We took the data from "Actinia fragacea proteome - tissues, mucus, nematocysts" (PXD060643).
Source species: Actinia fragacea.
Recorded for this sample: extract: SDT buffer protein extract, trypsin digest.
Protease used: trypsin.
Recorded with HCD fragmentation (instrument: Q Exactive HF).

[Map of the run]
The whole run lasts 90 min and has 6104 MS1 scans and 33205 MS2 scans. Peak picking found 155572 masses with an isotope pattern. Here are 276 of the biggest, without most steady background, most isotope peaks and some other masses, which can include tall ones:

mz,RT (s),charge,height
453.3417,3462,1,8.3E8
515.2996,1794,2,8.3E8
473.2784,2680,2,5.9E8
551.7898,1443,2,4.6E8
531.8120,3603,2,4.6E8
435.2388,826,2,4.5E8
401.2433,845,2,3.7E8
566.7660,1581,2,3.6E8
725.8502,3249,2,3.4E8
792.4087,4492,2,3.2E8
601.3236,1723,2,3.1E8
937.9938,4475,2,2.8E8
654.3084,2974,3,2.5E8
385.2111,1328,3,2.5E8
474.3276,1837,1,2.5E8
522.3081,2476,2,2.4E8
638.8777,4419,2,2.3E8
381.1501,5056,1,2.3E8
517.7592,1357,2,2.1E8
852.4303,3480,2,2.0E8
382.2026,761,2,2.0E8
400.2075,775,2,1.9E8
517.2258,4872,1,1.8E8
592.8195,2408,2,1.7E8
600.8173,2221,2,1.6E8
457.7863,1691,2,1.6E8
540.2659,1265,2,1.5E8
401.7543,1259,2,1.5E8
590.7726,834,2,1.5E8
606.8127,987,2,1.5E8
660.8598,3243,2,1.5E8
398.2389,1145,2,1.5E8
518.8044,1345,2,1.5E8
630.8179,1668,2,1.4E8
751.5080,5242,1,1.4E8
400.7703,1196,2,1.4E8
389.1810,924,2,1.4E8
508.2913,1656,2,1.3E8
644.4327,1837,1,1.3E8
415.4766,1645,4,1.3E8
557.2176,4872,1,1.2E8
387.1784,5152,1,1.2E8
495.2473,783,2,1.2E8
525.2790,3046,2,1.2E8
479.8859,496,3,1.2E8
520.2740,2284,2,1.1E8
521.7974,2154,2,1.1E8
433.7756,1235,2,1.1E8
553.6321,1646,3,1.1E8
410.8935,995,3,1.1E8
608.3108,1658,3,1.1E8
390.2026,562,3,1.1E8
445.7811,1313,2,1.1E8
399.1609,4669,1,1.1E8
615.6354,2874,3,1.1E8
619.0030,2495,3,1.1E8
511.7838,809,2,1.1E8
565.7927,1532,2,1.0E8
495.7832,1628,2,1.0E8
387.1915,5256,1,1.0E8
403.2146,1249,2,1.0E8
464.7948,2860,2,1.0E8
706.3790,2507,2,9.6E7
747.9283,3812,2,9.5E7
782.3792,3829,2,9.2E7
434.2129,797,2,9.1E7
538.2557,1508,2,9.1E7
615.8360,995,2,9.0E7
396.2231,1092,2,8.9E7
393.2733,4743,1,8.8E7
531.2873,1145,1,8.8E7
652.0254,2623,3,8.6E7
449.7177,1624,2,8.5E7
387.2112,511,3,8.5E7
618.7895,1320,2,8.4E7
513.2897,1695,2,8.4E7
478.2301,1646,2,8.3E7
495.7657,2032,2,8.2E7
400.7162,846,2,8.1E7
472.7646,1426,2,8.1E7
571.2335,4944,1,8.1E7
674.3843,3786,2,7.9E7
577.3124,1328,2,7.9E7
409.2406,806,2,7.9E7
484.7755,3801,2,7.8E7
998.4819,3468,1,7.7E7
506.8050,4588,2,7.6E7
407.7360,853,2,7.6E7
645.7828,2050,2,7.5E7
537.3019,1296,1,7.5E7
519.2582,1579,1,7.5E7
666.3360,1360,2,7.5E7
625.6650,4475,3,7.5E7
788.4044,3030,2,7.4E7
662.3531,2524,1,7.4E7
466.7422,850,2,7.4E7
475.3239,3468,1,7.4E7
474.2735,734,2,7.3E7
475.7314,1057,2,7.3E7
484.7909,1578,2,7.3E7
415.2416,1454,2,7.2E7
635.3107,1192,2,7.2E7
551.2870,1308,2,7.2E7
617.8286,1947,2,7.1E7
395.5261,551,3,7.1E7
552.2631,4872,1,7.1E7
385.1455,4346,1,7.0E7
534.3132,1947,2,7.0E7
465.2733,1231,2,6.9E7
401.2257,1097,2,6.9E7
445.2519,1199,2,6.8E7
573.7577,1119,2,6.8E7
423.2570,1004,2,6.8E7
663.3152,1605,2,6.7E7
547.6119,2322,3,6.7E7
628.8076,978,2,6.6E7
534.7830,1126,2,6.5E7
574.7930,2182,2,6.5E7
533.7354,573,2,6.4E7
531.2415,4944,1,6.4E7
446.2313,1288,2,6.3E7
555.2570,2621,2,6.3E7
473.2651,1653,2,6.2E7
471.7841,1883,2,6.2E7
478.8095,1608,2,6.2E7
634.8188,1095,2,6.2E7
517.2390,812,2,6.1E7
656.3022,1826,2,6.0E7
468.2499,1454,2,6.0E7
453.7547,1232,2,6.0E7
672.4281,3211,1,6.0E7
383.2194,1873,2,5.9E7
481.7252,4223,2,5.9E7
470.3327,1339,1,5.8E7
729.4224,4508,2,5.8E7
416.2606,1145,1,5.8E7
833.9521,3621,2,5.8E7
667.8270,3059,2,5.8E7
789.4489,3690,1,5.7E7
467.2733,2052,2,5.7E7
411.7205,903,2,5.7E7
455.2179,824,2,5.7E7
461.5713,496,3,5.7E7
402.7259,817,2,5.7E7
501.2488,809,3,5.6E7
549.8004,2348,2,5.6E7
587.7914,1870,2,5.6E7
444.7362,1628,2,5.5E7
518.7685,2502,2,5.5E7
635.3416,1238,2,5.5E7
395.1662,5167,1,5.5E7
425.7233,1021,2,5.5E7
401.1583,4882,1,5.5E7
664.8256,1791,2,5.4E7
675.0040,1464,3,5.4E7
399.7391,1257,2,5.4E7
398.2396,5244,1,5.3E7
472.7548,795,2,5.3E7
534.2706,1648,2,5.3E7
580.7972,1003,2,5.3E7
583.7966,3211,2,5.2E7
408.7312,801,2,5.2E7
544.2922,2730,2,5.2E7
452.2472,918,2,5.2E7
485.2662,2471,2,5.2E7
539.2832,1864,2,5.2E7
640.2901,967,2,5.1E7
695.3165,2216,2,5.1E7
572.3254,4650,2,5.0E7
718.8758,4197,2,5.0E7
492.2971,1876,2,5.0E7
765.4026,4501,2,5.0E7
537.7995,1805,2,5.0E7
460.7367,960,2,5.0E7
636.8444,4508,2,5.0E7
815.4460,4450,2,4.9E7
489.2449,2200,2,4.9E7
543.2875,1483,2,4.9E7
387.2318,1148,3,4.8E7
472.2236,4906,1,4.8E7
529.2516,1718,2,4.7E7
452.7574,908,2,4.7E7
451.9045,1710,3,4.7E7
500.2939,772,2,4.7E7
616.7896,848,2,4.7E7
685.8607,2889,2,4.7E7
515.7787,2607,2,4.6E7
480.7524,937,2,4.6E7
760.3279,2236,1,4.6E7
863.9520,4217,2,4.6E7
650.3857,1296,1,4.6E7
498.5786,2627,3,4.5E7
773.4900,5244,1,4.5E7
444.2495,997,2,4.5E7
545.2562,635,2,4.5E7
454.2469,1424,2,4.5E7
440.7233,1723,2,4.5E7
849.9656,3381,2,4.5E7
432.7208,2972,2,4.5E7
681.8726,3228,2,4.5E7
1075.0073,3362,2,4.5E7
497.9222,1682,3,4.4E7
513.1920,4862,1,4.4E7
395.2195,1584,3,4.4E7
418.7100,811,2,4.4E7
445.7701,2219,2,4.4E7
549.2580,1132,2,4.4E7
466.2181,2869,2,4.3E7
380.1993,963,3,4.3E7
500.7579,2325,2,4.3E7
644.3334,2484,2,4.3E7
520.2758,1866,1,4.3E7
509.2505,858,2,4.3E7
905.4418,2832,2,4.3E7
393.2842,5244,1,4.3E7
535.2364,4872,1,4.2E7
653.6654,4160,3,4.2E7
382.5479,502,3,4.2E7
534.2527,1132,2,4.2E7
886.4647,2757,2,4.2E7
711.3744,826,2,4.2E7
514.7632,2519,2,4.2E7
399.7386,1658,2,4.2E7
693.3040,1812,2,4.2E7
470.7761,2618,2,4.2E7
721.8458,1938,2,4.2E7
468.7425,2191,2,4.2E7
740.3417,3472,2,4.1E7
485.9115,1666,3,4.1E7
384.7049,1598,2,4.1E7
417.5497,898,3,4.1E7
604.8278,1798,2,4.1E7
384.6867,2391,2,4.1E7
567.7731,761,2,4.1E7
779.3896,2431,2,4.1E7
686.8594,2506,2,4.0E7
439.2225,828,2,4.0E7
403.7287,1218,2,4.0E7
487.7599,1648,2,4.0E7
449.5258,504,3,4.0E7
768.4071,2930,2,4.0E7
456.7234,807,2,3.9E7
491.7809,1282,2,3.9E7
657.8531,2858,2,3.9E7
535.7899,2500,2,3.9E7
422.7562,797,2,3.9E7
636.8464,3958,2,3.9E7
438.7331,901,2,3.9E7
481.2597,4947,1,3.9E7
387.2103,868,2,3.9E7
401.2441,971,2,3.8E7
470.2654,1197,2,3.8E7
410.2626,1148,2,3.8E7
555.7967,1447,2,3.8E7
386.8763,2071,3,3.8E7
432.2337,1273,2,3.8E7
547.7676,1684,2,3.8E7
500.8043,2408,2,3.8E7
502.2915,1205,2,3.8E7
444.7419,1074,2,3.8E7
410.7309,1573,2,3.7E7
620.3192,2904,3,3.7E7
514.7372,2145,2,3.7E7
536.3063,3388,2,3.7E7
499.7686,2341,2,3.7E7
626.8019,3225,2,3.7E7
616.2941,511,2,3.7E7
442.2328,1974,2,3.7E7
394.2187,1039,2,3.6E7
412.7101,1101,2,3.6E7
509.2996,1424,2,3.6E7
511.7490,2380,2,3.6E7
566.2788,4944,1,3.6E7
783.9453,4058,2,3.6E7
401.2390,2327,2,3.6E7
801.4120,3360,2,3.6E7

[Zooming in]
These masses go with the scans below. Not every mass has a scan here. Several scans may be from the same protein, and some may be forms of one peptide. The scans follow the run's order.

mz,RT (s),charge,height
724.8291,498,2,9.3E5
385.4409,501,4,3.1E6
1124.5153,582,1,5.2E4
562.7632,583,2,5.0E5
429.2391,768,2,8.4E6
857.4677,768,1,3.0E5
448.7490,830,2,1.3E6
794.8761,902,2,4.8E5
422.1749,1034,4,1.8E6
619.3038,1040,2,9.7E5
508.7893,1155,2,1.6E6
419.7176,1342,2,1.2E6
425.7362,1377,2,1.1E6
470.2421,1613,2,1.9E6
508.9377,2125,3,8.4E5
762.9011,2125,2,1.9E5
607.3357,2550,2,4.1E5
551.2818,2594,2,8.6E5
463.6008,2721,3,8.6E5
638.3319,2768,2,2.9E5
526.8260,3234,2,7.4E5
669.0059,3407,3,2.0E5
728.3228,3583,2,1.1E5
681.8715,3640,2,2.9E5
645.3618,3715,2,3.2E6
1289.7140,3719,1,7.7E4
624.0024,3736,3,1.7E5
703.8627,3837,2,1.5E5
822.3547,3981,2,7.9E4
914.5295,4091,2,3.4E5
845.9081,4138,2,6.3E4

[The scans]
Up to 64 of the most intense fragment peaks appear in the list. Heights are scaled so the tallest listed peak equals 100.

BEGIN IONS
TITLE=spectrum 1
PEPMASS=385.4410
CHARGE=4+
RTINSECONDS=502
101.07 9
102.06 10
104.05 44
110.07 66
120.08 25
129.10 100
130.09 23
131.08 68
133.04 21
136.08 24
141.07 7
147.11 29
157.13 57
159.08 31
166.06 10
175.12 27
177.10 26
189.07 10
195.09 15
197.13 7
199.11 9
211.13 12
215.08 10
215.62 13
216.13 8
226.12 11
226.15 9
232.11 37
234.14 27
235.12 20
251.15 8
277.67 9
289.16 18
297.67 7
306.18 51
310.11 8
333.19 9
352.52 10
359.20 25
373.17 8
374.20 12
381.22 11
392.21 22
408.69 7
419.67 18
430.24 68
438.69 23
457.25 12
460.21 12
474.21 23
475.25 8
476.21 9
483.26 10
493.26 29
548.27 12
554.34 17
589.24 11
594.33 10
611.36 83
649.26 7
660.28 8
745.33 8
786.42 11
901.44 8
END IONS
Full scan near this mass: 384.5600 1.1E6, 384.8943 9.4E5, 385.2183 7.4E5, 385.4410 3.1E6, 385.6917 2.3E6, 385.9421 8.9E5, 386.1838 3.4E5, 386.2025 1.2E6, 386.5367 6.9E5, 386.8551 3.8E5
Candidate peptides:
#1 AIC(cam)VGHDGGNKPGTR - 85%
Protein: Uncharacterized protein LOC116290008 (LOC116290008, A0A6P8H8T6, Actinia tenebrosa)
Annotated peaks: 175.12 -> y1 +R, 333.19 -> y3 +GT, 430.24 -> y4 +P, 215.62 -> y4(2+), 786.42 -> y8, 901.44 -> y9 +D, 548.27 -> y11(2+) +GH, 157.13 -> a2, 110.07 -> immonium H, 133.04 -> immonium C(cam)

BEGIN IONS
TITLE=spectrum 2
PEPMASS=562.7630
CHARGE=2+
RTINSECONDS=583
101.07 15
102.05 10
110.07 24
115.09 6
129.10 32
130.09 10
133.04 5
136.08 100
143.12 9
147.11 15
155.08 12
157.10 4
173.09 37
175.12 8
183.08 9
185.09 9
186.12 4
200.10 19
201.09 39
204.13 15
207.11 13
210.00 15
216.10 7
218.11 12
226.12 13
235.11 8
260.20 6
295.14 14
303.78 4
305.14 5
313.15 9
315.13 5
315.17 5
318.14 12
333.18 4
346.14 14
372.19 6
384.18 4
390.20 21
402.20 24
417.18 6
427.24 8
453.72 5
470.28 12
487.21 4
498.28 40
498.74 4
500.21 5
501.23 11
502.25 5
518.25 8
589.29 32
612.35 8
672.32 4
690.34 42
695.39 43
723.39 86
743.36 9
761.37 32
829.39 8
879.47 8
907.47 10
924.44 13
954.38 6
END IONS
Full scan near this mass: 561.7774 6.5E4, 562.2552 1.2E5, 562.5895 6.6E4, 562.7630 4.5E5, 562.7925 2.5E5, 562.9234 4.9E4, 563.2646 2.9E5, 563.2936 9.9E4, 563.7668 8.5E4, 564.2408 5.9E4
Candidate peptides:
#1 EAYATAQGEGK - 99%
Protein: Calcium homeostasis modulator protein 5-like (LOC116301462, A0A6P8II93, Actinia tenebrosa)
Annotated peaks: 147.11 -> y1 +K, 204.13 -> y2 +G, 333.18 -> y3 +E, 390.20 -> y4 +G, 518.25 -> y5 +Q, 589.29 -> y6 +A, 690.34 -> y7 +T, 761.37 -> y8 +A, 924.44 -> y9 +Y, 201.09 -> b2 +EA, 129.10 -> y1-18, 130.09 -> y1-17, 186.12 -> y2-18, 315.17 -> y3-18, 372.19 -> y4-18, 501.23 -> y5-17, 672.32 -> y7-18, 743.36 -> y8-18, 453.72 -> y9-18(2+), 183.08 -> b2-18, 346.14 -> b3-18, 417.18 -> b4-18, 102.05 -> a1, 173.09 -> a2, 200.10 -> int AQ, 207.11 -> int AY-28, 235.11 -> int AY, 315.13 -> int QGE, 101.07 -> immonium Q, 136.08 -> immonium Y

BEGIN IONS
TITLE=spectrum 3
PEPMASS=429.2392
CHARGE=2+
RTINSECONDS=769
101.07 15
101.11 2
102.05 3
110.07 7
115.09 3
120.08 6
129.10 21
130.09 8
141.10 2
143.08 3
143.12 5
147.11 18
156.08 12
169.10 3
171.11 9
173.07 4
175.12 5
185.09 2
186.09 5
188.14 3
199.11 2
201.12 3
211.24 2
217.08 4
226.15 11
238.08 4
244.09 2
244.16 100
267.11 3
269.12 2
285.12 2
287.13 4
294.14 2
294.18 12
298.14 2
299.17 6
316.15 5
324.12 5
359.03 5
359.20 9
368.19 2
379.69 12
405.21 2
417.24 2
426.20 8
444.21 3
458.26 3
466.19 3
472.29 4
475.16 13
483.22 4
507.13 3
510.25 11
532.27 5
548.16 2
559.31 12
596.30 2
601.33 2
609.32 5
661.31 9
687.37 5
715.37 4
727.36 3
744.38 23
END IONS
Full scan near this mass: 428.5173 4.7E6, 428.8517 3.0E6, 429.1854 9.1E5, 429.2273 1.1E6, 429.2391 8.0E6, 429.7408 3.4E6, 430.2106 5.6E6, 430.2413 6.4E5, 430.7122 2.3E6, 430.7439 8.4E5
Candidate peptides:
#1 AVQTVDPK - 98%
Protein: Pre-mRNA-splicing factor SYF1-like (LOC116304949, A0A6P8IXF7, Actinia tenebrosa)
Annotated peaks: 147.11 -> y1 +K, 244.16 -> y2 +P, 458.26 -> y4 +VD, 559.31 -> y5 +T, 687.37 -> y6 +Q, 171.11 -> b2 +AV, 299.17 -> b3 +Q, 129.10 -> y1-18, 130.09 -> y1-17, 226.15 -> y2-18, 596.30 -> b6-18, 143.12 -> a2, 298.14 -> int TVD-18, 316.15 -> int TVD, 444.21 -> int QTVD, 101.07 -> immonium Q, 101.11 -> immonium K

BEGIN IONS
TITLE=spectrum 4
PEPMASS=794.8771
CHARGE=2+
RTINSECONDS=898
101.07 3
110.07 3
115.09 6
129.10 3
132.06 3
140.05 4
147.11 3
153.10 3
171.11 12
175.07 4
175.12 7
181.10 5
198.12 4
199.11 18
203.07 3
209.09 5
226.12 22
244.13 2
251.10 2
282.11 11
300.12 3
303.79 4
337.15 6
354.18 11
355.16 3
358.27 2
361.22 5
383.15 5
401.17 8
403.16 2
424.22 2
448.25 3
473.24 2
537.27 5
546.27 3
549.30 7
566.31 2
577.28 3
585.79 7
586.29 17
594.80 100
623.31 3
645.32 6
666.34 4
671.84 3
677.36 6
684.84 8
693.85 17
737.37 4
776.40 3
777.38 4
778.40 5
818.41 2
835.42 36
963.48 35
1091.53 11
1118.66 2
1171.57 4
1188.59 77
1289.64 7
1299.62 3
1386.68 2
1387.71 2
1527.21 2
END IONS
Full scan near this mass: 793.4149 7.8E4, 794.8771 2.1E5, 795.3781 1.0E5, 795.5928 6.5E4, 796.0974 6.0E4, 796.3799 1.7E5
Candidate peptides:
#1 DSPTPQQGTQTSSVR - 99%
Protein: Homer protein homolog 2-like isoform X3 (LOC116294609, A0A6P8HZK8, Actinia tenebrosa)
Annotated peaks: 175.12 -> y1 +R, 361.22 -> y3 +SV, 448.25 -> y4 +S, 549.30 -> y5 +T, 677.36 -> y6 +Q, 778.40 -> y7 +T, 835.42 -> y8 +G, 963.48 -> y9 +Q, 1091.53 -> y10 +Q, 546.27 -> y10(2+), 1188.59 -> y11 +P, 594.80 -> y11(2+), 1289.64 -> y12 +T, 645.32 -> y12(2+), 693.85 -> y13(2+) +P, 737.37 -> y14(2+) +S, 203.07 -> b2 +DS, 300.12 -> b3 +P, 401.17 -> b4 +T, 473.24 -> y9-18(2+), 537.27 -> y10-18(2+), 1171.57 -> y11-17, 585.79 -> y11-18(2+), 586.29 -> y11-17(2+), 684.84 -> y13-18(2+), 282.11 -> b3-18, 383.15 -> b4-18, 175.07 -> a2, 171.11 -> int PT-28, 181.10 -> int PT-18, 198.12 -> int PQ-28, 199.11 -> int PT, 226.12 -> int PQ, 354.18 -> int PQQ, 424.22 -> int PTPQ, 101.07 -> immonium Q

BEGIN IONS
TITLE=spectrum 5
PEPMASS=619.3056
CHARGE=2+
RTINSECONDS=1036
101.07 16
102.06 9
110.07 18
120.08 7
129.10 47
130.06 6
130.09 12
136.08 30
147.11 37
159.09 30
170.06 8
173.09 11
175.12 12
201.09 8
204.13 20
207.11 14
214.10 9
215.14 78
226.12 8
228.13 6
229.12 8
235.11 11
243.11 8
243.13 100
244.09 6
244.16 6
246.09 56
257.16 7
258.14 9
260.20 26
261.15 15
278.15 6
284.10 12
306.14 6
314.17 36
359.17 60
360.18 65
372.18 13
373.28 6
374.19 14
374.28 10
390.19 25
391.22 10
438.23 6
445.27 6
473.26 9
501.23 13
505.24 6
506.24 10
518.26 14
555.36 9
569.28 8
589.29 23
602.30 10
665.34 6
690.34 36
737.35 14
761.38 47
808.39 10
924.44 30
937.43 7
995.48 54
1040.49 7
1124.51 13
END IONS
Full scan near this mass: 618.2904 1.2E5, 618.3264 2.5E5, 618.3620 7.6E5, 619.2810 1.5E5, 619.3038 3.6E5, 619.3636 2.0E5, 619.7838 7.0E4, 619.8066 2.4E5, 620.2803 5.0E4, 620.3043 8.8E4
Compared with scan 2, this peptide measures about 113.09 Da heavier. The peaks in common include scan 2's y1, y2, y4, y5, y6, y7, y8 and y9. Shifted by that mass: scan 2's b2 to 314.17 (b3 here).
Candidate peptides:
#1 IEAYATAQGEGK - 98%
Protein: Calcium homeostasis modulator protein 5-like (LOC116301462, A0A6P8II93, Actinia tenebrosa)
Annotated peaks: 147.11 -> y1 +K, 204.13 -> y2 +G, 390.19 -> y4 +GE, 518.26 -> y5 +Q, 589.29 -> y6 +A, 690.34 -> y7 +T, 761.38 -> y8 +A, 924.44 -> y9 +Y, 995.48 -> y10 +A, 1124.51 -> y11 +E, 243.13 -> b2 +IE, 314.17 -> b3 +A, 129.10 -> y1-18, 130.09 -> y1-17, 372.18 -> y4-18, 501.23 -> y5-17, 215.14 -> a2, 173.09 -> int AT, 201.09 -> int EA, 207.11 -> int AY-28, 235.11 -> int AY, 244.09 -> int GEG, 306.14 -> int AYA, 101.07 -> immonium Q, 102.06 -> immonium E, 136.08 -> immonium Y

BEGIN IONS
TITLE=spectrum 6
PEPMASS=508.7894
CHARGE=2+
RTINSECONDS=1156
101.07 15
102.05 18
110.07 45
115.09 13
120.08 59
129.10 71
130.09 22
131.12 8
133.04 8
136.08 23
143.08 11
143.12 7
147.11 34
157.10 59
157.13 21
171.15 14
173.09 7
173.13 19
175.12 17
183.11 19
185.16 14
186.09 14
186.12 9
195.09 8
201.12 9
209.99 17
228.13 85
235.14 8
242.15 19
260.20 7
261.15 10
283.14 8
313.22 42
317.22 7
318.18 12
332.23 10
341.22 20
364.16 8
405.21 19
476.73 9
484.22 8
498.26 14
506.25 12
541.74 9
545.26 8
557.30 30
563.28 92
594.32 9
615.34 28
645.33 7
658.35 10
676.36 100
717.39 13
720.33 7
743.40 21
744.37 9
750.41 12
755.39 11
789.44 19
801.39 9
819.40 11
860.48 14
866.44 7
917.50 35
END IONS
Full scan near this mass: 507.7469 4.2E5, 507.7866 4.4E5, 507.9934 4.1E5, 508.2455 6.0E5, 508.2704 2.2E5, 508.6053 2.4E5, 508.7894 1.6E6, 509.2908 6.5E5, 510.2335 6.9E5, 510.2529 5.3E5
Candidate peptides:
#1 VGAIIGTSGNK - 99%
Protein: Insulin-like growth factor 2 mRNA-binding protein 2 isoform X1 (LOC116301827, A0A6P8IJ46, Actinia tenebrosa)
Annotated peaks: 147.11 -> y1 +K, 261.15 -> y2 +N, 318.18 -> y3 +G, 405.21 -> y4 +S, 506.25 -> y5 +T, 563.28 -> y6 +G, 676.36 -> y7 +I, 789.44 -> y8 +I, 860.48 -> y9 +A, 917.50 -> y10 +G, 157.10 -> b2 +VG, 228.13 -> b3 +A, 341.22 -> b4 +I, 130.09 -> y1-17, 545.26 -> y6-18, 658.35 -> y7-18, 129.10 -> a2, 313.22 -> a4, 242.15 -> int GAI

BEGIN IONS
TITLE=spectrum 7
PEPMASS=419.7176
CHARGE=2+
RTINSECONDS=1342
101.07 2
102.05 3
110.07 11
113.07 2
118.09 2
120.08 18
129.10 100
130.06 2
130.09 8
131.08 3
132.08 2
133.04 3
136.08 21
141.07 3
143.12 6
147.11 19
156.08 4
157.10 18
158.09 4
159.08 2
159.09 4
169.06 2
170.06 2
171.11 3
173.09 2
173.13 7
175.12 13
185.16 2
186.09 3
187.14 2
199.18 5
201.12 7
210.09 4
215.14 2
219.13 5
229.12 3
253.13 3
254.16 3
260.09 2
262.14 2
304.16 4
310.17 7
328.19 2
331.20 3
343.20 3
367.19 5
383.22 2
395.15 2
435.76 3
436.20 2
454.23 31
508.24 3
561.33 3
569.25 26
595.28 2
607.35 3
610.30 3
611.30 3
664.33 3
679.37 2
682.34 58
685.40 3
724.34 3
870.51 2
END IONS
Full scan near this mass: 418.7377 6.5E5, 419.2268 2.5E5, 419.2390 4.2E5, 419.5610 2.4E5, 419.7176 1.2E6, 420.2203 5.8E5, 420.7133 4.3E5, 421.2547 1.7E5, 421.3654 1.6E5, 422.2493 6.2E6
Candidate peptides:
#1 GVLDSGYK - 99%
Protein: Proteasome subunit beta (LOC116296427, A0A6P8HV76, Actinia tenebrosa)
Annotated peaks: 147.11 -> y1 +K, 310.17 -> y2 +Y, 367.19 -> y3 +G, 454.23 -> y4 +S, 569.25 -> y5 +D, 682.34 -> y6 +L, 157.10 -> b2 +GV, 130.09 -> y1-17, 664.33 -> y6-18, 129.10 -> a2, 201.12 -> int LD-28, 229.12 -> int LD, 260.09 -> int DSG, 136.08 -> immonium Y

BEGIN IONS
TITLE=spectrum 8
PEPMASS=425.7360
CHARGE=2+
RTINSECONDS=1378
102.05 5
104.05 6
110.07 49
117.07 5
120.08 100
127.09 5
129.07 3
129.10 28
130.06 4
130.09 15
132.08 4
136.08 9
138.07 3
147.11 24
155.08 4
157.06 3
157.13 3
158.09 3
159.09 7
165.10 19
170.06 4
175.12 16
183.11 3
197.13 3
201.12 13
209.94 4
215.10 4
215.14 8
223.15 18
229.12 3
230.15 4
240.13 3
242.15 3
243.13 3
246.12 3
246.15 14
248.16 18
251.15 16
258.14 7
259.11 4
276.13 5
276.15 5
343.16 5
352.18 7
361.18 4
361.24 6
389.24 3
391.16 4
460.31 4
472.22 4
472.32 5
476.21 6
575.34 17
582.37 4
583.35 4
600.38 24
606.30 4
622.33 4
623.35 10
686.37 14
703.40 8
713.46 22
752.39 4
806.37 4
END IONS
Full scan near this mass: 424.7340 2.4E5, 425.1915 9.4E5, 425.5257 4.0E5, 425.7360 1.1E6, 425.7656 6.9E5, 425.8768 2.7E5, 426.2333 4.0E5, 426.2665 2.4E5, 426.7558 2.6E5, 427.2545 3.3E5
Candidate peptides:
#1 FQDVITK - 99%
Protein: Uncharacterized protein LOC116298327 (LOC116298327, A0A6P8ICA5, Actinia tenebrosa)
Annotated peaks: 147.11 -> y1 +K, 248.16 -> y2 +T, 361.24 -> y3 +I, 460.31 -> y4 +V, 575.34 -> y5 +D, 703.40 -> y6 +Q, 276.13 -> b2 +FQ, 391.16 -> b3 +D, 129.10 -> y1-18, 130.09 -> y1-17, 230.15 -> y2-18, 686.37 -> y6-17, 259.11 -> b2-17, 472.22 -> b4-18, 343.16 -> int QDV, 120.08 -> immonium F

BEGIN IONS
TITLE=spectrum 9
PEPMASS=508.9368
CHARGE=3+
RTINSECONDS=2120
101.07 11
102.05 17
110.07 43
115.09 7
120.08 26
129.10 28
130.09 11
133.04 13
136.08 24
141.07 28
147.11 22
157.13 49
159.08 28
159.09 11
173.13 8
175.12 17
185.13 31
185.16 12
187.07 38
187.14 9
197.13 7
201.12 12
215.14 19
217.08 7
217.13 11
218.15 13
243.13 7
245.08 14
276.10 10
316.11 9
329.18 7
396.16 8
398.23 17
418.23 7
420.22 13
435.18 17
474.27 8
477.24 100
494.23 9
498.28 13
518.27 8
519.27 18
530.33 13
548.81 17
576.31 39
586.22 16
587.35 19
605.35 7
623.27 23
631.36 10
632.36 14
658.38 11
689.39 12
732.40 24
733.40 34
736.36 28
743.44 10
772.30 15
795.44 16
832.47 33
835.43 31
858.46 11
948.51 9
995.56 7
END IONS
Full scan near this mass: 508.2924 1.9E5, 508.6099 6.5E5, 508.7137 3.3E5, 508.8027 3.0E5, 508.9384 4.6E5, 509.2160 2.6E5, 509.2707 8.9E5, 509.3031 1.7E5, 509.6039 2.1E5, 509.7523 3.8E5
Candidate peptides:
#1 ADELTSLHQAIQAK - 99%
Protein: Homer protein homolog 2-like isoform X3 (LOC116294609, A0A6P8HZK8, Actinia tenebrosa)
Annotated peaks: 147.11 -> y1 +K, 218.15 -> y2 +A, 530.33 -> y5 +AIQ, 658.38 -> y6 +Q, 795.44 -> y7 +H, 398.23 -> y7(2+), 995.56 -> y9 +SL, 498.28 -> y9(2+), 548.81 -> y10(2+) +T, 605.35 -> y11(2+) +L, 187.07 -> b2 +AD, 316.11 -> b3 +E, 129.10 -> y1-18, 130.09 -> y1-17, 201.12 -> y2-17, 329.18 -> y3-17, 159.08 -> a2, 101.07 -> immonium Q, 102.05 -> immonium E, 110.07 -> immonium H

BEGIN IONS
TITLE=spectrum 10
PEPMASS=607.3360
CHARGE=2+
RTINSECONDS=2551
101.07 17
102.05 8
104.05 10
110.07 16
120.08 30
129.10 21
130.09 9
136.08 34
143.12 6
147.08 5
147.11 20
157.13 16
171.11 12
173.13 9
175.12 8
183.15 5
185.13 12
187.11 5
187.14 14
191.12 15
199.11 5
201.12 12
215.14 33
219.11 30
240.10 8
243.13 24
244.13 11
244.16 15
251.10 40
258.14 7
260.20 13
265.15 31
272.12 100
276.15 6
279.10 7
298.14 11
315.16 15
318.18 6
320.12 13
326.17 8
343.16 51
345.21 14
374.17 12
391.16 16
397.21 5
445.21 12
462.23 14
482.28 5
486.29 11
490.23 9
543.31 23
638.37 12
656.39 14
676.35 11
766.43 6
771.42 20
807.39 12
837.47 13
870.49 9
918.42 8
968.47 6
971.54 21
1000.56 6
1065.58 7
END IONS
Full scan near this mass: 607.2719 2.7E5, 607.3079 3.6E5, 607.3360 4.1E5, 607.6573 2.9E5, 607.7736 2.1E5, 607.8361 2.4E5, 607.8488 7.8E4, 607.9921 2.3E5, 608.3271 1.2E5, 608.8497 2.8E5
Candidate peptides:
#1 IETVDIGPIEK - 99%
Protein: Uncharacterized protein LOC116290008 (LOC116290008, A0A6P8H8T6, Actinia tenebrosa)
Annotated peaks: 147.11 -> y1 +K, 276.15 -> y2 +E, 486.29 -> y4 +PI, 543.31 -> y5 +G, 656.39 -> y6 +I, 771.42 -> y7 +D, 870.49 -> y8 +V, 971.54 -> y9 +T, 243.13 -> b2 +IE, 129.10 -> y1-18, 130.09 -> y1-17, 258.14 -> y2-18, 326.17 -> b3-18, 215.14 -> a2, 397.21 -> int GPIE, 102.05 -> immonium E

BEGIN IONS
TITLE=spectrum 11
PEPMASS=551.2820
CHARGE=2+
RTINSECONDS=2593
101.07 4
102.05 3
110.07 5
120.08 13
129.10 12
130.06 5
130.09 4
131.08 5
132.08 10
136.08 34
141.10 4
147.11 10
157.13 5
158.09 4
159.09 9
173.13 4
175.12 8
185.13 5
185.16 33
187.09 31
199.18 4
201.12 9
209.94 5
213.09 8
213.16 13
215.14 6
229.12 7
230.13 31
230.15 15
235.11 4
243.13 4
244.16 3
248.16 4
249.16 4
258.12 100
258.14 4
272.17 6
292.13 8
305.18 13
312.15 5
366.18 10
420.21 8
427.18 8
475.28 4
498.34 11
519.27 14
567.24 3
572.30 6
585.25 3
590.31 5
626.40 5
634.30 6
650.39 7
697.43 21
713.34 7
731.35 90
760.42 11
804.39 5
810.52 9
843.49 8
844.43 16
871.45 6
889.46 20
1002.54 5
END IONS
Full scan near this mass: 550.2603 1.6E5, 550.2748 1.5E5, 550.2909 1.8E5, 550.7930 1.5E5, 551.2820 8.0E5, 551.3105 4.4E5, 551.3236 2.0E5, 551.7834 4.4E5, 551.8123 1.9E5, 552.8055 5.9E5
Candidate peptides:
#1 AWIPDVDGTK - 99%
Protein: Uncharacterized protein LOC116290008 (LOC116290008, A0A6P8H8T6, Actinia tenebrosa)
Annotated peaks: 147.11 -> y1 +K, 248.16 -> y2 +T, 305.18 -> y3 +G, 420.21 -> y4 +D, 519.27 -> y5 +V, 634.30 -> y6 +D, 731.35 -> y7 +P, 366.18 -> y7(2+), 844.43 -> y8 +I, 258.12 -> b2 +AW, 129.10 -> y1-18, 130.09 -> y1-17, 230.15 -> y2-18, 713.34 -> y7-18, 230.13 -> a2, 213.09 -> int PD, 312.15 -> int PDV, 427.18 -> int PDVD, 585.25 -> int PDVDGT, 159.09 -> immonium W

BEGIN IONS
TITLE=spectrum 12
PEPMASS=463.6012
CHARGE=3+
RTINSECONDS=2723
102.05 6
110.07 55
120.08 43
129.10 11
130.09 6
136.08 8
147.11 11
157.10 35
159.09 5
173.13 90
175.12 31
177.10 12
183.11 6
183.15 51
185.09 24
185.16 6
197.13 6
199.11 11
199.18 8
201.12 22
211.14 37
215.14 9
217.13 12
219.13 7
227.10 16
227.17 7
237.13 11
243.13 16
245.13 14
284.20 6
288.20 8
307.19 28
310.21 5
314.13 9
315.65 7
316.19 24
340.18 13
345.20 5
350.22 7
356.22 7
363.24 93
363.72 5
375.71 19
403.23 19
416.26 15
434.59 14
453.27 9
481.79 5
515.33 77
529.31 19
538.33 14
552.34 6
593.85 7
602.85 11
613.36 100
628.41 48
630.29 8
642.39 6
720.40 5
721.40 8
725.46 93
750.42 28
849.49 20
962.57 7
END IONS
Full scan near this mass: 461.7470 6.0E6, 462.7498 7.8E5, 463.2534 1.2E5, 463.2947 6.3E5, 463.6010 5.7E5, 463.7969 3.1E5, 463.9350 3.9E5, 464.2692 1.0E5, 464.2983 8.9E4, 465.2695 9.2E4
Candidate peptides:
#1 SPELIVHPLLDR - 99%
Protein: ATP-dependent (S)-NAD(P)H-hydrate dehydratase (LOC116304332, A0A6P8ISN3, Actinia tenebrosa)
Annotated peaks: 175.12 -> y1 +R, 403.23 -> y3 +LD, 613.36 -> y5 +PL, 307.19 -> y5(2+), 750.42 -> y6 +H, 375.71 -> y6(2+), 849.49 -> y7 +V, 962.57 -> y8 +I, 481.79 -> y8(2+), 538.33 -> y9(2+) +L, 602.85 -> y10(2+) +E, 434.59 -> y11(3+) +P, 185.09 -> b2 +SP, 314.13 -> b3 +E, 593.85 -> y10-18(2+), 157.10 -> a2, 340.18 -> int PEL, 350.22 -> int IVH, 356.22 -> int ELI, 453.27 -> int PELI, 552.34 -> int PELIV, 102.05 -> immonium E, 110.07 -> immonium H

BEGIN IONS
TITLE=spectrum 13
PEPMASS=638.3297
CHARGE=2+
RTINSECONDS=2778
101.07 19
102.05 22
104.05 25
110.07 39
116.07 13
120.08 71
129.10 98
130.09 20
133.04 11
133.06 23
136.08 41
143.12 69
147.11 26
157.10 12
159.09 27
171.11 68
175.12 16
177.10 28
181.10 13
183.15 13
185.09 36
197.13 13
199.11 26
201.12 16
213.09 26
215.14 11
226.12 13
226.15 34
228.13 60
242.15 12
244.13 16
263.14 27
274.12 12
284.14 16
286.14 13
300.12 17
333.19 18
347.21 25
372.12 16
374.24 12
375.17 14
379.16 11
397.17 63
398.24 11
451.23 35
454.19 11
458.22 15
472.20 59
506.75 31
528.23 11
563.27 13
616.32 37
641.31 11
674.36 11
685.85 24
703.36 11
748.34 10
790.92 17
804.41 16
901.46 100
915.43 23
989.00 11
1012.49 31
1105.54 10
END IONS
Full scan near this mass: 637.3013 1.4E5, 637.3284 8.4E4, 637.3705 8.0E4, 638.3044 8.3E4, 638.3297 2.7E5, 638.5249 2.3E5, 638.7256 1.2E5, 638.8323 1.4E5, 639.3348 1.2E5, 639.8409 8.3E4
Candidate peptides:
#1 GLGFPTEAELNK - 99%
Protein: Homer protein homolog 2-like isoform X3 (LOC116294609, A0A6P8HZK8, Actinia tenebrosa)
Annotated peaks: 147.11 -> y1 +K, 374.24 -> y3 +LN, 703.36 -> y6 +EAE, 804.41 -> y7 +T, 901.46 -> y8 +P, 451.23 -> y8(2+), 1105.54 -> y10 +GF, 171.11 -> b2 +GL, 228.13 -> b3 +G, 129.10 -> y1-18, 130.09 -> y1-17, 244.13 -> y2-17, 143.12 -> a2, 528.23 -> int PTEAE, 641.31 -> int PTEAEL, 102.05 -> immonium E, 120.08 -> immonium F

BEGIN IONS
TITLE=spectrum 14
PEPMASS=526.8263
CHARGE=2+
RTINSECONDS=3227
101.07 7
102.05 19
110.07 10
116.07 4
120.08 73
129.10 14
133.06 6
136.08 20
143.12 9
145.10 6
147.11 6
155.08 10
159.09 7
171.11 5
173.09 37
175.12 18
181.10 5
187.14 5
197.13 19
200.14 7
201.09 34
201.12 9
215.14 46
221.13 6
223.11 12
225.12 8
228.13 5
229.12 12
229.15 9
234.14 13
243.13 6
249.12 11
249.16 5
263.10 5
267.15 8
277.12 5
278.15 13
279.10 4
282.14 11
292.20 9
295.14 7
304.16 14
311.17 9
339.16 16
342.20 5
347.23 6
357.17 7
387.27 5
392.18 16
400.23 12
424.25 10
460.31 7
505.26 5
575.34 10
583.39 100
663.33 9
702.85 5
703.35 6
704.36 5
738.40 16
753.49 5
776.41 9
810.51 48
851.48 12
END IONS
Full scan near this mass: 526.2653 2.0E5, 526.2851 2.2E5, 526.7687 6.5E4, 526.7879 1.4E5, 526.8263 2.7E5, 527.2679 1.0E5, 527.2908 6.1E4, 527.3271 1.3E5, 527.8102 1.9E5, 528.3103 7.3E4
Candidate peptides:
#1 ELGGIPVLVR - 99%
Protein: Uncharacterized protein LOC116290008 (LOC116290008, A0A6P8H8T6, Actinia tenebrosa)
Annotated peaks: 175.12 -> y1 +R, 387.27 -> y3 +LV, 583.39 -> y5 +PV, 292.20 -> y5(2+), 753.49 -> y7 +GI, 810.51 -> y8 +G, 243.13 -> b2 +EL, 357.17 -> b4 +GG, 225.12 -> b2-18, 282.14 -> b3-18, 339.16 -> b4-18, 102.05 -> a1, 215.14 -> a2, 228.13 -> int LGG

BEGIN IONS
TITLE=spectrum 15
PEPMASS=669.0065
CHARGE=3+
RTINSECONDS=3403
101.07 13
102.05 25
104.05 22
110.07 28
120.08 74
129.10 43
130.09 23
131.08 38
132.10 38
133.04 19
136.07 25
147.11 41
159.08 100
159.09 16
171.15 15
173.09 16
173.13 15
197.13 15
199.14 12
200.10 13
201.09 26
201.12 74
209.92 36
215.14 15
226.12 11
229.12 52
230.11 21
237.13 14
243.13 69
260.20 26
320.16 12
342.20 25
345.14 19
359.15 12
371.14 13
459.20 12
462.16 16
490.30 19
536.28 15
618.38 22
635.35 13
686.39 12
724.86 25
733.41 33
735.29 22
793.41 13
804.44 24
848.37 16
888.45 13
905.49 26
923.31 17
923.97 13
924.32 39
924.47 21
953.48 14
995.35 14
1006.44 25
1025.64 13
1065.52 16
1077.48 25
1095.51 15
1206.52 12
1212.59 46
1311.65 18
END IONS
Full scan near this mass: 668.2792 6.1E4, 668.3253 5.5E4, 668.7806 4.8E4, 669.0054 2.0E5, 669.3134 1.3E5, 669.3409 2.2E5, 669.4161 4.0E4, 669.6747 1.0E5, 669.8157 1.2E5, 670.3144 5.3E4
Candidate peptides:
#1 TGADLVHVFC(cam)TADSATVIK - 99%
Protein: ATP-dependent (S)-NAD(P)H-hydrate dehydratase (LOC116304332, A0A6P8ISN3, Actinia tenebrosa)
Annotated peaks: 147.11 -> y1 +K, 260.20 -> y2 +I, 618.38 -> y6, 733.41 -> y7 +D, 804.44 -> y8 +A, 905.49 -> y9 +T, 1065.52 -> y10 +C(cam), 1212.59 -> y11 +F, 1311.65 -> y12 +V, 724.86 -> y13(2+) +H, 888.45 -> y16(2+) +DLV, 923.97 -> y17(2+) +A, 159.08 -> b2 +TG, 230.11 -> b3 +A, 345.14 -> b4 +D, 793.41 -> b8, 129.10 -> y1-18, 130.09 -> y1-17, 131.08 -> a2, 110.07 -> immonium H, 120.08 -> immonium F, 133.04 -> immonium C(cam), 924.47 -> y17(2+) iso1

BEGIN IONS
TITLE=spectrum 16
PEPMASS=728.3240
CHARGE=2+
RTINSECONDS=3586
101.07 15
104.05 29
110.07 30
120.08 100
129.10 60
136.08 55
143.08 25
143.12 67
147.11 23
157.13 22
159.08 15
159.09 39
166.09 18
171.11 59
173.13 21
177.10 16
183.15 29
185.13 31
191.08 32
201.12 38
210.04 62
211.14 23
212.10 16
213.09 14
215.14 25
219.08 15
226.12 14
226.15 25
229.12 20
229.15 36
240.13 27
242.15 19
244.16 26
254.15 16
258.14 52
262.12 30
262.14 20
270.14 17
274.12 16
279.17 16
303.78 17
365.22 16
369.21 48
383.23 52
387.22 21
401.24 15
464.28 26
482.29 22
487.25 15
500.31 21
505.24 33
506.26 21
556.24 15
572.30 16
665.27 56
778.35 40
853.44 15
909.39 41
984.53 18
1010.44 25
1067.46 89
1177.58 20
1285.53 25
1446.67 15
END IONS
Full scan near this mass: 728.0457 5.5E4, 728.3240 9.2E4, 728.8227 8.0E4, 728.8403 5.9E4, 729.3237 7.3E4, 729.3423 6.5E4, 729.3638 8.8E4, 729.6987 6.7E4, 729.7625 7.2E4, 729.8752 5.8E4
Candidate peptides:
#1 GLSMGTMIC(cam)GWDK - 99%
Protein: Proteasome subunit beta (LOC116296427, A0A6P8HV76, Actinia tenebrosa)
Annotated peaks: 147.11 -> y1 +K, 262.14 -> y2 +D, 505.24 -> y4 +GW, 665.27 -> y5 +C(cam), 778.35 -> y6 +I, 909.39 -> y7 +M, 1010.44 -> y8 +T, 1067.46 -> y9 +G, 1285.53 -> y11 +SM, 171.11 -> b2 +GL, 258.14 -> b3 +S, 129.10 -> y1-18, 240.13 -> b3-18, 143.12 -> a2, 104.05 -> immonium M, 159.09 -> immonium W

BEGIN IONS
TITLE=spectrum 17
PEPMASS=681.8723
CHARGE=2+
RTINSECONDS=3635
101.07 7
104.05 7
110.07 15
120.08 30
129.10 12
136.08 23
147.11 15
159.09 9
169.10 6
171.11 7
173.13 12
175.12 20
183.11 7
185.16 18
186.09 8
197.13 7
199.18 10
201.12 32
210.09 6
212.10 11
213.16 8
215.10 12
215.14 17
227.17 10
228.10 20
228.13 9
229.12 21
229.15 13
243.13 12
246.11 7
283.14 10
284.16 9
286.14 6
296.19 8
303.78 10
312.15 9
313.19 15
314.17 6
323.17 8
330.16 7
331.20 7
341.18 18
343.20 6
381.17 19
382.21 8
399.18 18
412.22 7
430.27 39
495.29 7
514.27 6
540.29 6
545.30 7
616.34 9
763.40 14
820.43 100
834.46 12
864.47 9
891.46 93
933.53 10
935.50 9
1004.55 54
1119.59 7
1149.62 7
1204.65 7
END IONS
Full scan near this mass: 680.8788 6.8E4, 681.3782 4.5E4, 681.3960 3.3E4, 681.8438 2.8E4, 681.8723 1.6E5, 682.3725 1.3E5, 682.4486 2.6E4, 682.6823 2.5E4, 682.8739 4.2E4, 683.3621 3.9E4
Candidate peptides:
#1 GTSILAGFADGVVR - 99%
Protein: Cilia- and flagella-associated protein 44 (LOC116291641, A0A6P8HPX1, Actinia tenebrosa)
Annotated peaks: 175.12 -> y1 +R, 430.27 -> y4 +GVV, 545.30 -> y5 +D, 616.34 -> y6 +A, 763.40 -> y7 +F, 382.21 -> y7(2+), 820.43 -> y8 +G, 891.46 -> y9 +A, 1004.55 -> y10 +L, 246.11 -> b3 +GTS, 228.10 -> b3-18, 341.18 -> b4-18, 173.13 -> int SI-28, 183.11 -> int SI-18, 199.18 -> int IL-28, 201.12 -> int SI, 227.17 -> int IL, 120.08 -> immonium F

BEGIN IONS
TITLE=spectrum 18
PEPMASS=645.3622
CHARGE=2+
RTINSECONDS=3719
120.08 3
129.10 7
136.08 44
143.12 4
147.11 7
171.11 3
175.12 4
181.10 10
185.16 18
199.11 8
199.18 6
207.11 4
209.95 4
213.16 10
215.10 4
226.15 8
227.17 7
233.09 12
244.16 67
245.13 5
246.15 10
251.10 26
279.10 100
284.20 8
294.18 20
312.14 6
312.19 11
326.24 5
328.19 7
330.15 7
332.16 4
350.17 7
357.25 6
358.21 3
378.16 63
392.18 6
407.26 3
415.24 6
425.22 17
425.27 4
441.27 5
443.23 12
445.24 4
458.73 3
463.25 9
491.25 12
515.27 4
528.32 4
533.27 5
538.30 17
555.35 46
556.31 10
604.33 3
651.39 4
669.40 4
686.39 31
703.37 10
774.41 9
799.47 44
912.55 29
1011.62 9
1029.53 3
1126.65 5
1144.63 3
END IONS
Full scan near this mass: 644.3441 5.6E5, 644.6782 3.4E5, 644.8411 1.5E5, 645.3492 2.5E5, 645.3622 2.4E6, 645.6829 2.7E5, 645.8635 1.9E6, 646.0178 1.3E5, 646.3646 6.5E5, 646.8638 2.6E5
Candidate peptides:
#1 YDVIIMPTIPK - 99%
Protein: Uncharacterized protein LOC116298327 (LOC116298327, A0A6P8ICA5, Actinia tenebrosa)
Annotated peaks: 147.11 -> y1 +K, 244.16 -> y2 +P, 357.25 -> y3 +I, 555.35 -> y5 +PT, 686.39 -> y6 +M, 799.47 -> y7 +I, 912.55 -> y8 +I, 1011.62 -> y9 +V, 1126.65 -> y10 +D, 279.10 -> b2 +YD, 378.16 -> b3 +V, 491.25 -> b4 +I, 604.33 -> b5 +I, 129.10 -> y1-18, 226.15 -> y2-18, 441.27 -> y4-17, 251.10 -> a2, 350.17 -> a3, 463.25 -> a4, 171.11 -> int PT-28, 181.10 -> int PT-18, 185.16 -> int VI-28, 199.11 -> int PT, 199.18 -> int II-28, 213.16 -> int VI, 215.10 -> int DV, 227.17 -> int II, 245.13 -> int IM, 294.18 -> int PTI-18, 312.14 -> int MPT-18, 312.19 -> int PTI, 326.24 -> int VII, 328.19 -> int DVI, 330.15 -> int MPT, 358.21 -> int IIM, 443.23 -> int IMPT, 136.08 -> immonium Y

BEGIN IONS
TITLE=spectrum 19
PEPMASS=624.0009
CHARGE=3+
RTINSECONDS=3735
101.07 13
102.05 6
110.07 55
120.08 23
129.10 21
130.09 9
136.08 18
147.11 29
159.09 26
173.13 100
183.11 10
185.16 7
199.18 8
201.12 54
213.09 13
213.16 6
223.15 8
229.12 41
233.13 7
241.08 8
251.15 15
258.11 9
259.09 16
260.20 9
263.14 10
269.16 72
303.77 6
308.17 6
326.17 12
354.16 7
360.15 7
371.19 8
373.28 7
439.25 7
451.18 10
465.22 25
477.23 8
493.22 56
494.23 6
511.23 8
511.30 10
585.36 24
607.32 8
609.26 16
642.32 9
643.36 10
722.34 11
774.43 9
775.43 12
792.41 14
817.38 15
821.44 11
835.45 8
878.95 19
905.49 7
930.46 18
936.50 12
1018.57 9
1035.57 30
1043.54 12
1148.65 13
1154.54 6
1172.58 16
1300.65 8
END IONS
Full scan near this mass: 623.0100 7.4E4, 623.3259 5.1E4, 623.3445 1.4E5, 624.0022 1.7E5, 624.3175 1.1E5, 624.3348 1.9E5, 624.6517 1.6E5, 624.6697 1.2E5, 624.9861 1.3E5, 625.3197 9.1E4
Candidate peptides:
#1 IDADGLHIVTSYPDLIK - 99%
Protein: ATP-dependent (S)-NAD(P)H-hydrate dehydratase (LOC116304332, A0A6P8ISN3, Actinia tenebrosa)
Annotated peaks: 147.11 -> y1 +K, 260.20 -> y2 +I, 373.28 -> y3 +L, 585.36 -> y5 +PD, 835.45 -> y7 +SY, 936.50 -> y8 +T, 1035.57 -> y9 +V, 1148.65 -> y10 +I, 643.36 -> y11(2+) +H, 821.44 -> y15(2+), 878.95 -> y16(2+) +D, 229.12 -> b2 +ID, 722.34 -> b7, 129.10 -> y1-18, 130.09 -> y1-17, 201.12 -> a2, 308.17 -> int GLH, 326.17 -> int PDL, 439.25 -> int PDLI, 110.07 -> immonium H, 136.08 -> immonium Y

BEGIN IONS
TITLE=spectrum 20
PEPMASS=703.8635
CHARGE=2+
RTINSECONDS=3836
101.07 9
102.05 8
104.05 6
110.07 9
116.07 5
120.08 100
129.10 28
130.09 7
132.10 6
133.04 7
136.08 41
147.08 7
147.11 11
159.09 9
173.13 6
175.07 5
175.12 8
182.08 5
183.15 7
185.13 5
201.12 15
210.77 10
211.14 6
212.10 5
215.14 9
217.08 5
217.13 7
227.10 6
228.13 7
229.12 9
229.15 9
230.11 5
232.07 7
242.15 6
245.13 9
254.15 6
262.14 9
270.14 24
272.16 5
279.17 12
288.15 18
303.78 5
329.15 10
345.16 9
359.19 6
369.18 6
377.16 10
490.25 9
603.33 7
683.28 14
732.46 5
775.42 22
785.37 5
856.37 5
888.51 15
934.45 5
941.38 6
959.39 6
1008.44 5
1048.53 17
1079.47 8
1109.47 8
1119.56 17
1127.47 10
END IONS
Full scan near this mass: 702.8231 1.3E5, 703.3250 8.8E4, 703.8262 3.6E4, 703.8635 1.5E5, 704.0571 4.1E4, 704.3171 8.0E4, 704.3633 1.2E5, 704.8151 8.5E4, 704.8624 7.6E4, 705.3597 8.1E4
Candidate peptides:
#1 SSLAC(cam)LATLIDDK - 99%
Protein: non-specific serine/threonine protein kinase (LOC116302190, A0A6P8IKJ5, Actinia tenebrosa)
Annotated peaks: 147.11 -> y1 +K, 262.14 -> y2 +D, 377.16 -> y3 +D, 490.25 -> y4 +I, 603.33 -> y5 +L, 775.42 -> y7 +AT, 888.51 -> y8 +L, 1048.53 -> y9 +C(cam), 1119.56 -> y10 +A, 175.07 -> b2 +SS, 288.15 -> b3 +L, 359.19 -> b4 +A, 129.10 -> y1-18, 130.09 -> y1-17, 270.14 -> b3-18, 147.08 -> a2, 254.15 -> int SLA-18, 272.16 -> int SLA, 345.16 -> int LAC(cam), 133.04 -> immonium C(cam)

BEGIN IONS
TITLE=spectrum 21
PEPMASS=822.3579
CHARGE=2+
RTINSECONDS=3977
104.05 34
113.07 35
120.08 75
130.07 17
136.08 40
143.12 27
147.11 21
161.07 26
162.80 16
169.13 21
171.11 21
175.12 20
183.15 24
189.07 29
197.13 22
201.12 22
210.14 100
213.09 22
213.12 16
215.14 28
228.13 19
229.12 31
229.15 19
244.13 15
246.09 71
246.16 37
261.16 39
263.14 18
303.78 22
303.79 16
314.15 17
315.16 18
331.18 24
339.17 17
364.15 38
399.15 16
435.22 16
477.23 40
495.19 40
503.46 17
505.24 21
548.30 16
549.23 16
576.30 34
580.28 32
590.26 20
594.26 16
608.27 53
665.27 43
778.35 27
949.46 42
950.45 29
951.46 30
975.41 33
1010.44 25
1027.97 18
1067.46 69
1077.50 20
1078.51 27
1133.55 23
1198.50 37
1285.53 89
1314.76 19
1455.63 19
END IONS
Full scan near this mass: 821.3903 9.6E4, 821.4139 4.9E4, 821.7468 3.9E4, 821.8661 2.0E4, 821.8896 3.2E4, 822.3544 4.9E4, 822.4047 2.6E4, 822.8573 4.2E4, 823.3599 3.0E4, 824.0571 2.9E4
Compared with scan 16, the neutral mass is about 188.07 Da heavier. The peaks in common include scan 16's y1, y4, y5, y6, y8, y9 and y11.
Candidate peptides:
#1 GMGLSMGTMIC(cam)GWDK - 99%
Protein: Proteasome subunit beta (LOC116296427, A0A6P8HV76, Actinia tenebrosa)
Annotated peaks: 147.11 -> y1 +K, 505.24 -> y4 +GWD, 665.27 -> y5 +C(cam), 778.35 -> y6 +I, 1010.44 -> y8 +TM, 1067.46 -> y9 +G, 1198.50 -> y10 +M, 1285.53 -> y11 +S, 1455.63 -> y13 +GL, 189.07 -> b2 +GM, 246.09 -> b3 +G, 244.13 -> y2-18, 161.07 -> a2, 104.05 -> immonium M

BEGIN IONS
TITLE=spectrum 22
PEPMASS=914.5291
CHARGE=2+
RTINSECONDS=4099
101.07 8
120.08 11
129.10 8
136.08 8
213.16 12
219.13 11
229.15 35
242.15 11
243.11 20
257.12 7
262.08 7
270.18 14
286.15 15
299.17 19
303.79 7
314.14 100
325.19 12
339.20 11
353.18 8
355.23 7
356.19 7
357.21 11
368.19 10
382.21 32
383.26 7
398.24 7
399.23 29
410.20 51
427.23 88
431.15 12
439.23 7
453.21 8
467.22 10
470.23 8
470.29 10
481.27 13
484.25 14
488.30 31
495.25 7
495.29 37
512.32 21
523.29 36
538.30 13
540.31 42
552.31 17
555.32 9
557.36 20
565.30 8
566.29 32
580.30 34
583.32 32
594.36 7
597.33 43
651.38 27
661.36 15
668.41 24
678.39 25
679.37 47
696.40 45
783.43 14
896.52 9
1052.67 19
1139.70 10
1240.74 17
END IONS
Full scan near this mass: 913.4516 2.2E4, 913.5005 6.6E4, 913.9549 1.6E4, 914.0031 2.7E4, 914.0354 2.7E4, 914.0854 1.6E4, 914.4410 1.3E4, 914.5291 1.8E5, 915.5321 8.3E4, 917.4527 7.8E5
Candidate peptides:
#1 IVTC(cam)LTSPVVSLPVTIK with an M+1 precursor - 60%
Protein: non-specific serine/threonine protein kinase (LOC116302190, A0A6P8IKJ5, Actinia tenebrosa), if the peptide is right
Annotated peaks: 557.36 -> y5, 1052.67 -> y10, 1139.70 -> y11 +S, 1240.74 -> y12 +T, 213.16 -> b2 +IV, 129.10 -> y1-18, 668.41 -> y13-18(2+)

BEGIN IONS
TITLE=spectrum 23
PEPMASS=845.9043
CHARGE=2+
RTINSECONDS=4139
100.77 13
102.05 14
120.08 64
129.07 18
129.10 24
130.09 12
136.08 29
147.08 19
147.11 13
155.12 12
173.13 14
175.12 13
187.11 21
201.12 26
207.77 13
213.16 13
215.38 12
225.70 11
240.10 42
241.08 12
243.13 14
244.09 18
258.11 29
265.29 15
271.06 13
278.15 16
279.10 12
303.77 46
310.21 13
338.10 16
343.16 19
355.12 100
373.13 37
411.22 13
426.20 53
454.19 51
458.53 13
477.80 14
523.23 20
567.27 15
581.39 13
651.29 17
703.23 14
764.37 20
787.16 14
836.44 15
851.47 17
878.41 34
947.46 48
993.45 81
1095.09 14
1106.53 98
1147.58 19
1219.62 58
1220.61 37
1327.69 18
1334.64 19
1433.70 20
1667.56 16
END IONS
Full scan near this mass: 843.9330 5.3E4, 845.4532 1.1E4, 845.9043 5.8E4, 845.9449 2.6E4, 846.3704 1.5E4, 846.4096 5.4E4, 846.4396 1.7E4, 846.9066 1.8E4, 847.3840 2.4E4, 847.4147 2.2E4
Candidate peptides:
#1 EQDVLIDNIQNMMK - 99%
Protein: Cilia- and flagella-associated protein 44 (LOC116291641, A0A6P8HPX1, Actinia tenebrosa)
Annotated peaks: 147.11 -> y1 +K, 278.15 -> y2 +M, 523.23 -> y4 +NM, 651.29 -> y5 +Q, 764.37 -> y6 +I, 878.41 -> y7 +N, 993.45 -> y8 +D, 1106.53 -> y9 +I, 1219.62 -> y10 +L, 1433.70 -> y12 +DV, 258.11 -> b2 +EQ, 373.13 -> b3 +D, 129.10 -> y1-18, 130.09 -> y1-17, 240.10 -> b2-18, 241.08 -> b2-17, 355.12 -> b3-18, 454.19 -> b4-18, 567.27 -> b5-18, 102.05 -> a1, 213.16 -> int VL, 244.09 -> int QD, 343.16 -> int QDV

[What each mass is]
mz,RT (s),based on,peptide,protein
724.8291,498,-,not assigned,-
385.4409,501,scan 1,AIC(cam)VGHDGGNKPGTR,Uncharacterized protein LOC116290008 (A0A6P8H8T6)
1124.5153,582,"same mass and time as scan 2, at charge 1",EAYATAQGEGK,Calcium homeostasis modulator protein 5-like (A0A6P8II93)
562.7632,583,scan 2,EAYATAQGEGK,Calcium homeostasis modulator protein 5-like (A0A6P8II93)
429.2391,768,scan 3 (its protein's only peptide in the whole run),AVQTVDPK,Pre-mRNA-splicing factor SYF1-like (A0A6P8IXF7) (rests on one peptide)
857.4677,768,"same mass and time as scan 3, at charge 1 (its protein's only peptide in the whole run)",AVQTVDPK,Pre-mRNA-splicing factor SYF1-like (A0A6P8IXF7) (rests on one peptide)
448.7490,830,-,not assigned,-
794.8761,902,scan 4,DSPTPQQGTQTSSVR,Homer protein homolog 2-like isoform X3 (A0A6P8HZK8)
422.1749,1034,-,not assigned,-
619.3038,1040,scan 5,IEAYATAQGEGK,Calcium homeostasis modulator protein 5-like (A0A6P8II93)
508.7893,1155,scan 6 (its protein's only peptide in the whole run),VGAIIGTSGNK,Insulin-like growth factor 2 mRNA-binding protein 2 isoform X1 (A0A6P8IJ46) (rests on one peptide)
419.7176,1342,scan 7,GVLDSGYK,Proteasome subunit beta (A0A6P8HV76)
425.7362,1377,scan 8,FQDVITK,Uncharacterized protein LOC116298327 (A0A6P8ICA5)
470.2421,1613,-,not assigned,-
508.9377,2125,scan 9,ADELTSLHQAIQAK,Homer protein homolog 2-like isoform X3 (A0A6P8HZK8)
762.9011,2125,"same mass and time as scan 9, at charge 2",ADELTSLHQAIQAK,Homer protein homolog 2-like isoform X3 (A0A6P8HZK8)
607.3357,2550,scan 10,IETVDIGPIEK,Uncharacterized protein LOC116290008 (A0A6P8H8T6)
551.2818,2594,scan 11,AWIPDVDGTK,Uncharacterized protein LOC116290008 (A0A6P8H8T6)
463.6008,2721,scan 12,SPELIVHPLLDR,ATP-dependent (S)-NAD(P)H-hydrate dehydratase (A0A6P8ISN3)
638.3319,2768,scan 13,GLGFPTEAELNK,Homer protein homolog 2-like isoform X3 (A0A6P8HZK8)
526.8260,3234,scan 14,ELGGIPVLVR,Uncharacterized protein LOC116290008 (A0A6P8H8T6)
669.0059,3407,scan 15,TGADLVHVFC(cam)TADSATVIK,ATP-dependent (S)-NAD(P)H-hydrate dehydratase (A0A6P8ISN3)
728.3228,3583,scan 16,GLSMGTMIC(cam)GWDK,Proteasome subunit beta (A0A6P8HV76)
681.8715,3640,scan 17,GTSILAGFADGVVR,Cilia- and flagella-associated protein 44 (A0A6P8HPX1)
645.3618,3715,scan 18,YDVIIMPTIPK,Uncharacterized protein LOC116298327 (A0A6P8ICA5)
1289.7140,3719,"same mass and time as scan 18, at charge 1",YDVIIMPTIPK,Uncharacterized protein LOC116298327 (A0A6P8ICA5)
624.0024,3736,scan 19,IDADGLHIVTSYPDLIK,ATP-dependent (S)-NAD(P)H-hydrate dehydratase (A0A6P8ISN3)
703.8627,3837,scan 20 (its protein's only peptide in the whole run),SSLAC(cam)LATLIDDK,non-specific serine/threonine protein kinase (A0A6P8IKJ5) (rests on one peptide)
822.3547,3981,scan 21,GMGLSMGTMIC(cam)GWDK,Proteasome subunit beta (A0A6P8HV76)
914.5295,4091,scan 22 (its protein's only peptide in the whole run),IVTC(cam)LTSPVVSLPVTIK with an M+1 precursor (uncertain),"non-specific serine/threonine protein kinase (A0A6P8IKJ5), if the peptide is right (rests on one peptide)"
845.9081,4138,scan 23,EQDVLIDNIQNMMK,Cilia- and flagella-associated protein 44 (A0A6P8HPX1)

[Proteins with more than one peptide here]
- Scans 1, 10, 11 and 14: 4 peptides of Uncharacterized protein LOC116290008 (LOC116290008, A0A6P8H8T6, Actinia tenebrosa). These scans cover residues 837-847, 969-983, 1006-1015 and 1193-1202 of its 1753 residues.
- Scans 2 and 5: 2 peptides of Calcium homeostasis modulator protein 5-like (LOC116301462, A0A6P8II93, Actinia tenebrosa). These scans cover residues 226-237 of its 367 residues.
- Scans 4, 9 and 13: 3 peptides of Homer protein homolog 2-like isoform X3 (LOC116294609, A0A6P8HZK8, Actinia tenebrosa). These scans cover residues 98-109, 156-170 and 353-366 of its 383 residues.
- Scans 7, 16 and 21: 3 peptides of Proteasome subunit beta (LOC116296427, A0A6P8HV76, Actinia tenebrosa). These scans cover residues 166-180 and 211-218 of its 281 residues.
- Scans 8 and 18: 2 peptides of Uncharacterized protein LOC116298327 (LOC116298327, A0A6P8ICA5, Actinia tenebrosa). These scans cover residues 44-50 and 433-443 of its 520 residues.
- Scans 12, 15 and 19: 3 peptides of ATP-dependent (S)-NAD(P)H-hydrate dehydratase (LOC116304332, A0A6P8ISN3, Actinia tenebrosa). These scans cover residues 73-91, 94-105 and 154-170 of its 332 residues.
- Scans 17 and 23: 2 peptides of Cilia- and flagella-associated protein 44 (LOC116291641, A0A6P8HPX1, Actinia tenebrosa). These scans cover residues 1052-1065 and 1899-1912 of its 2386 residues.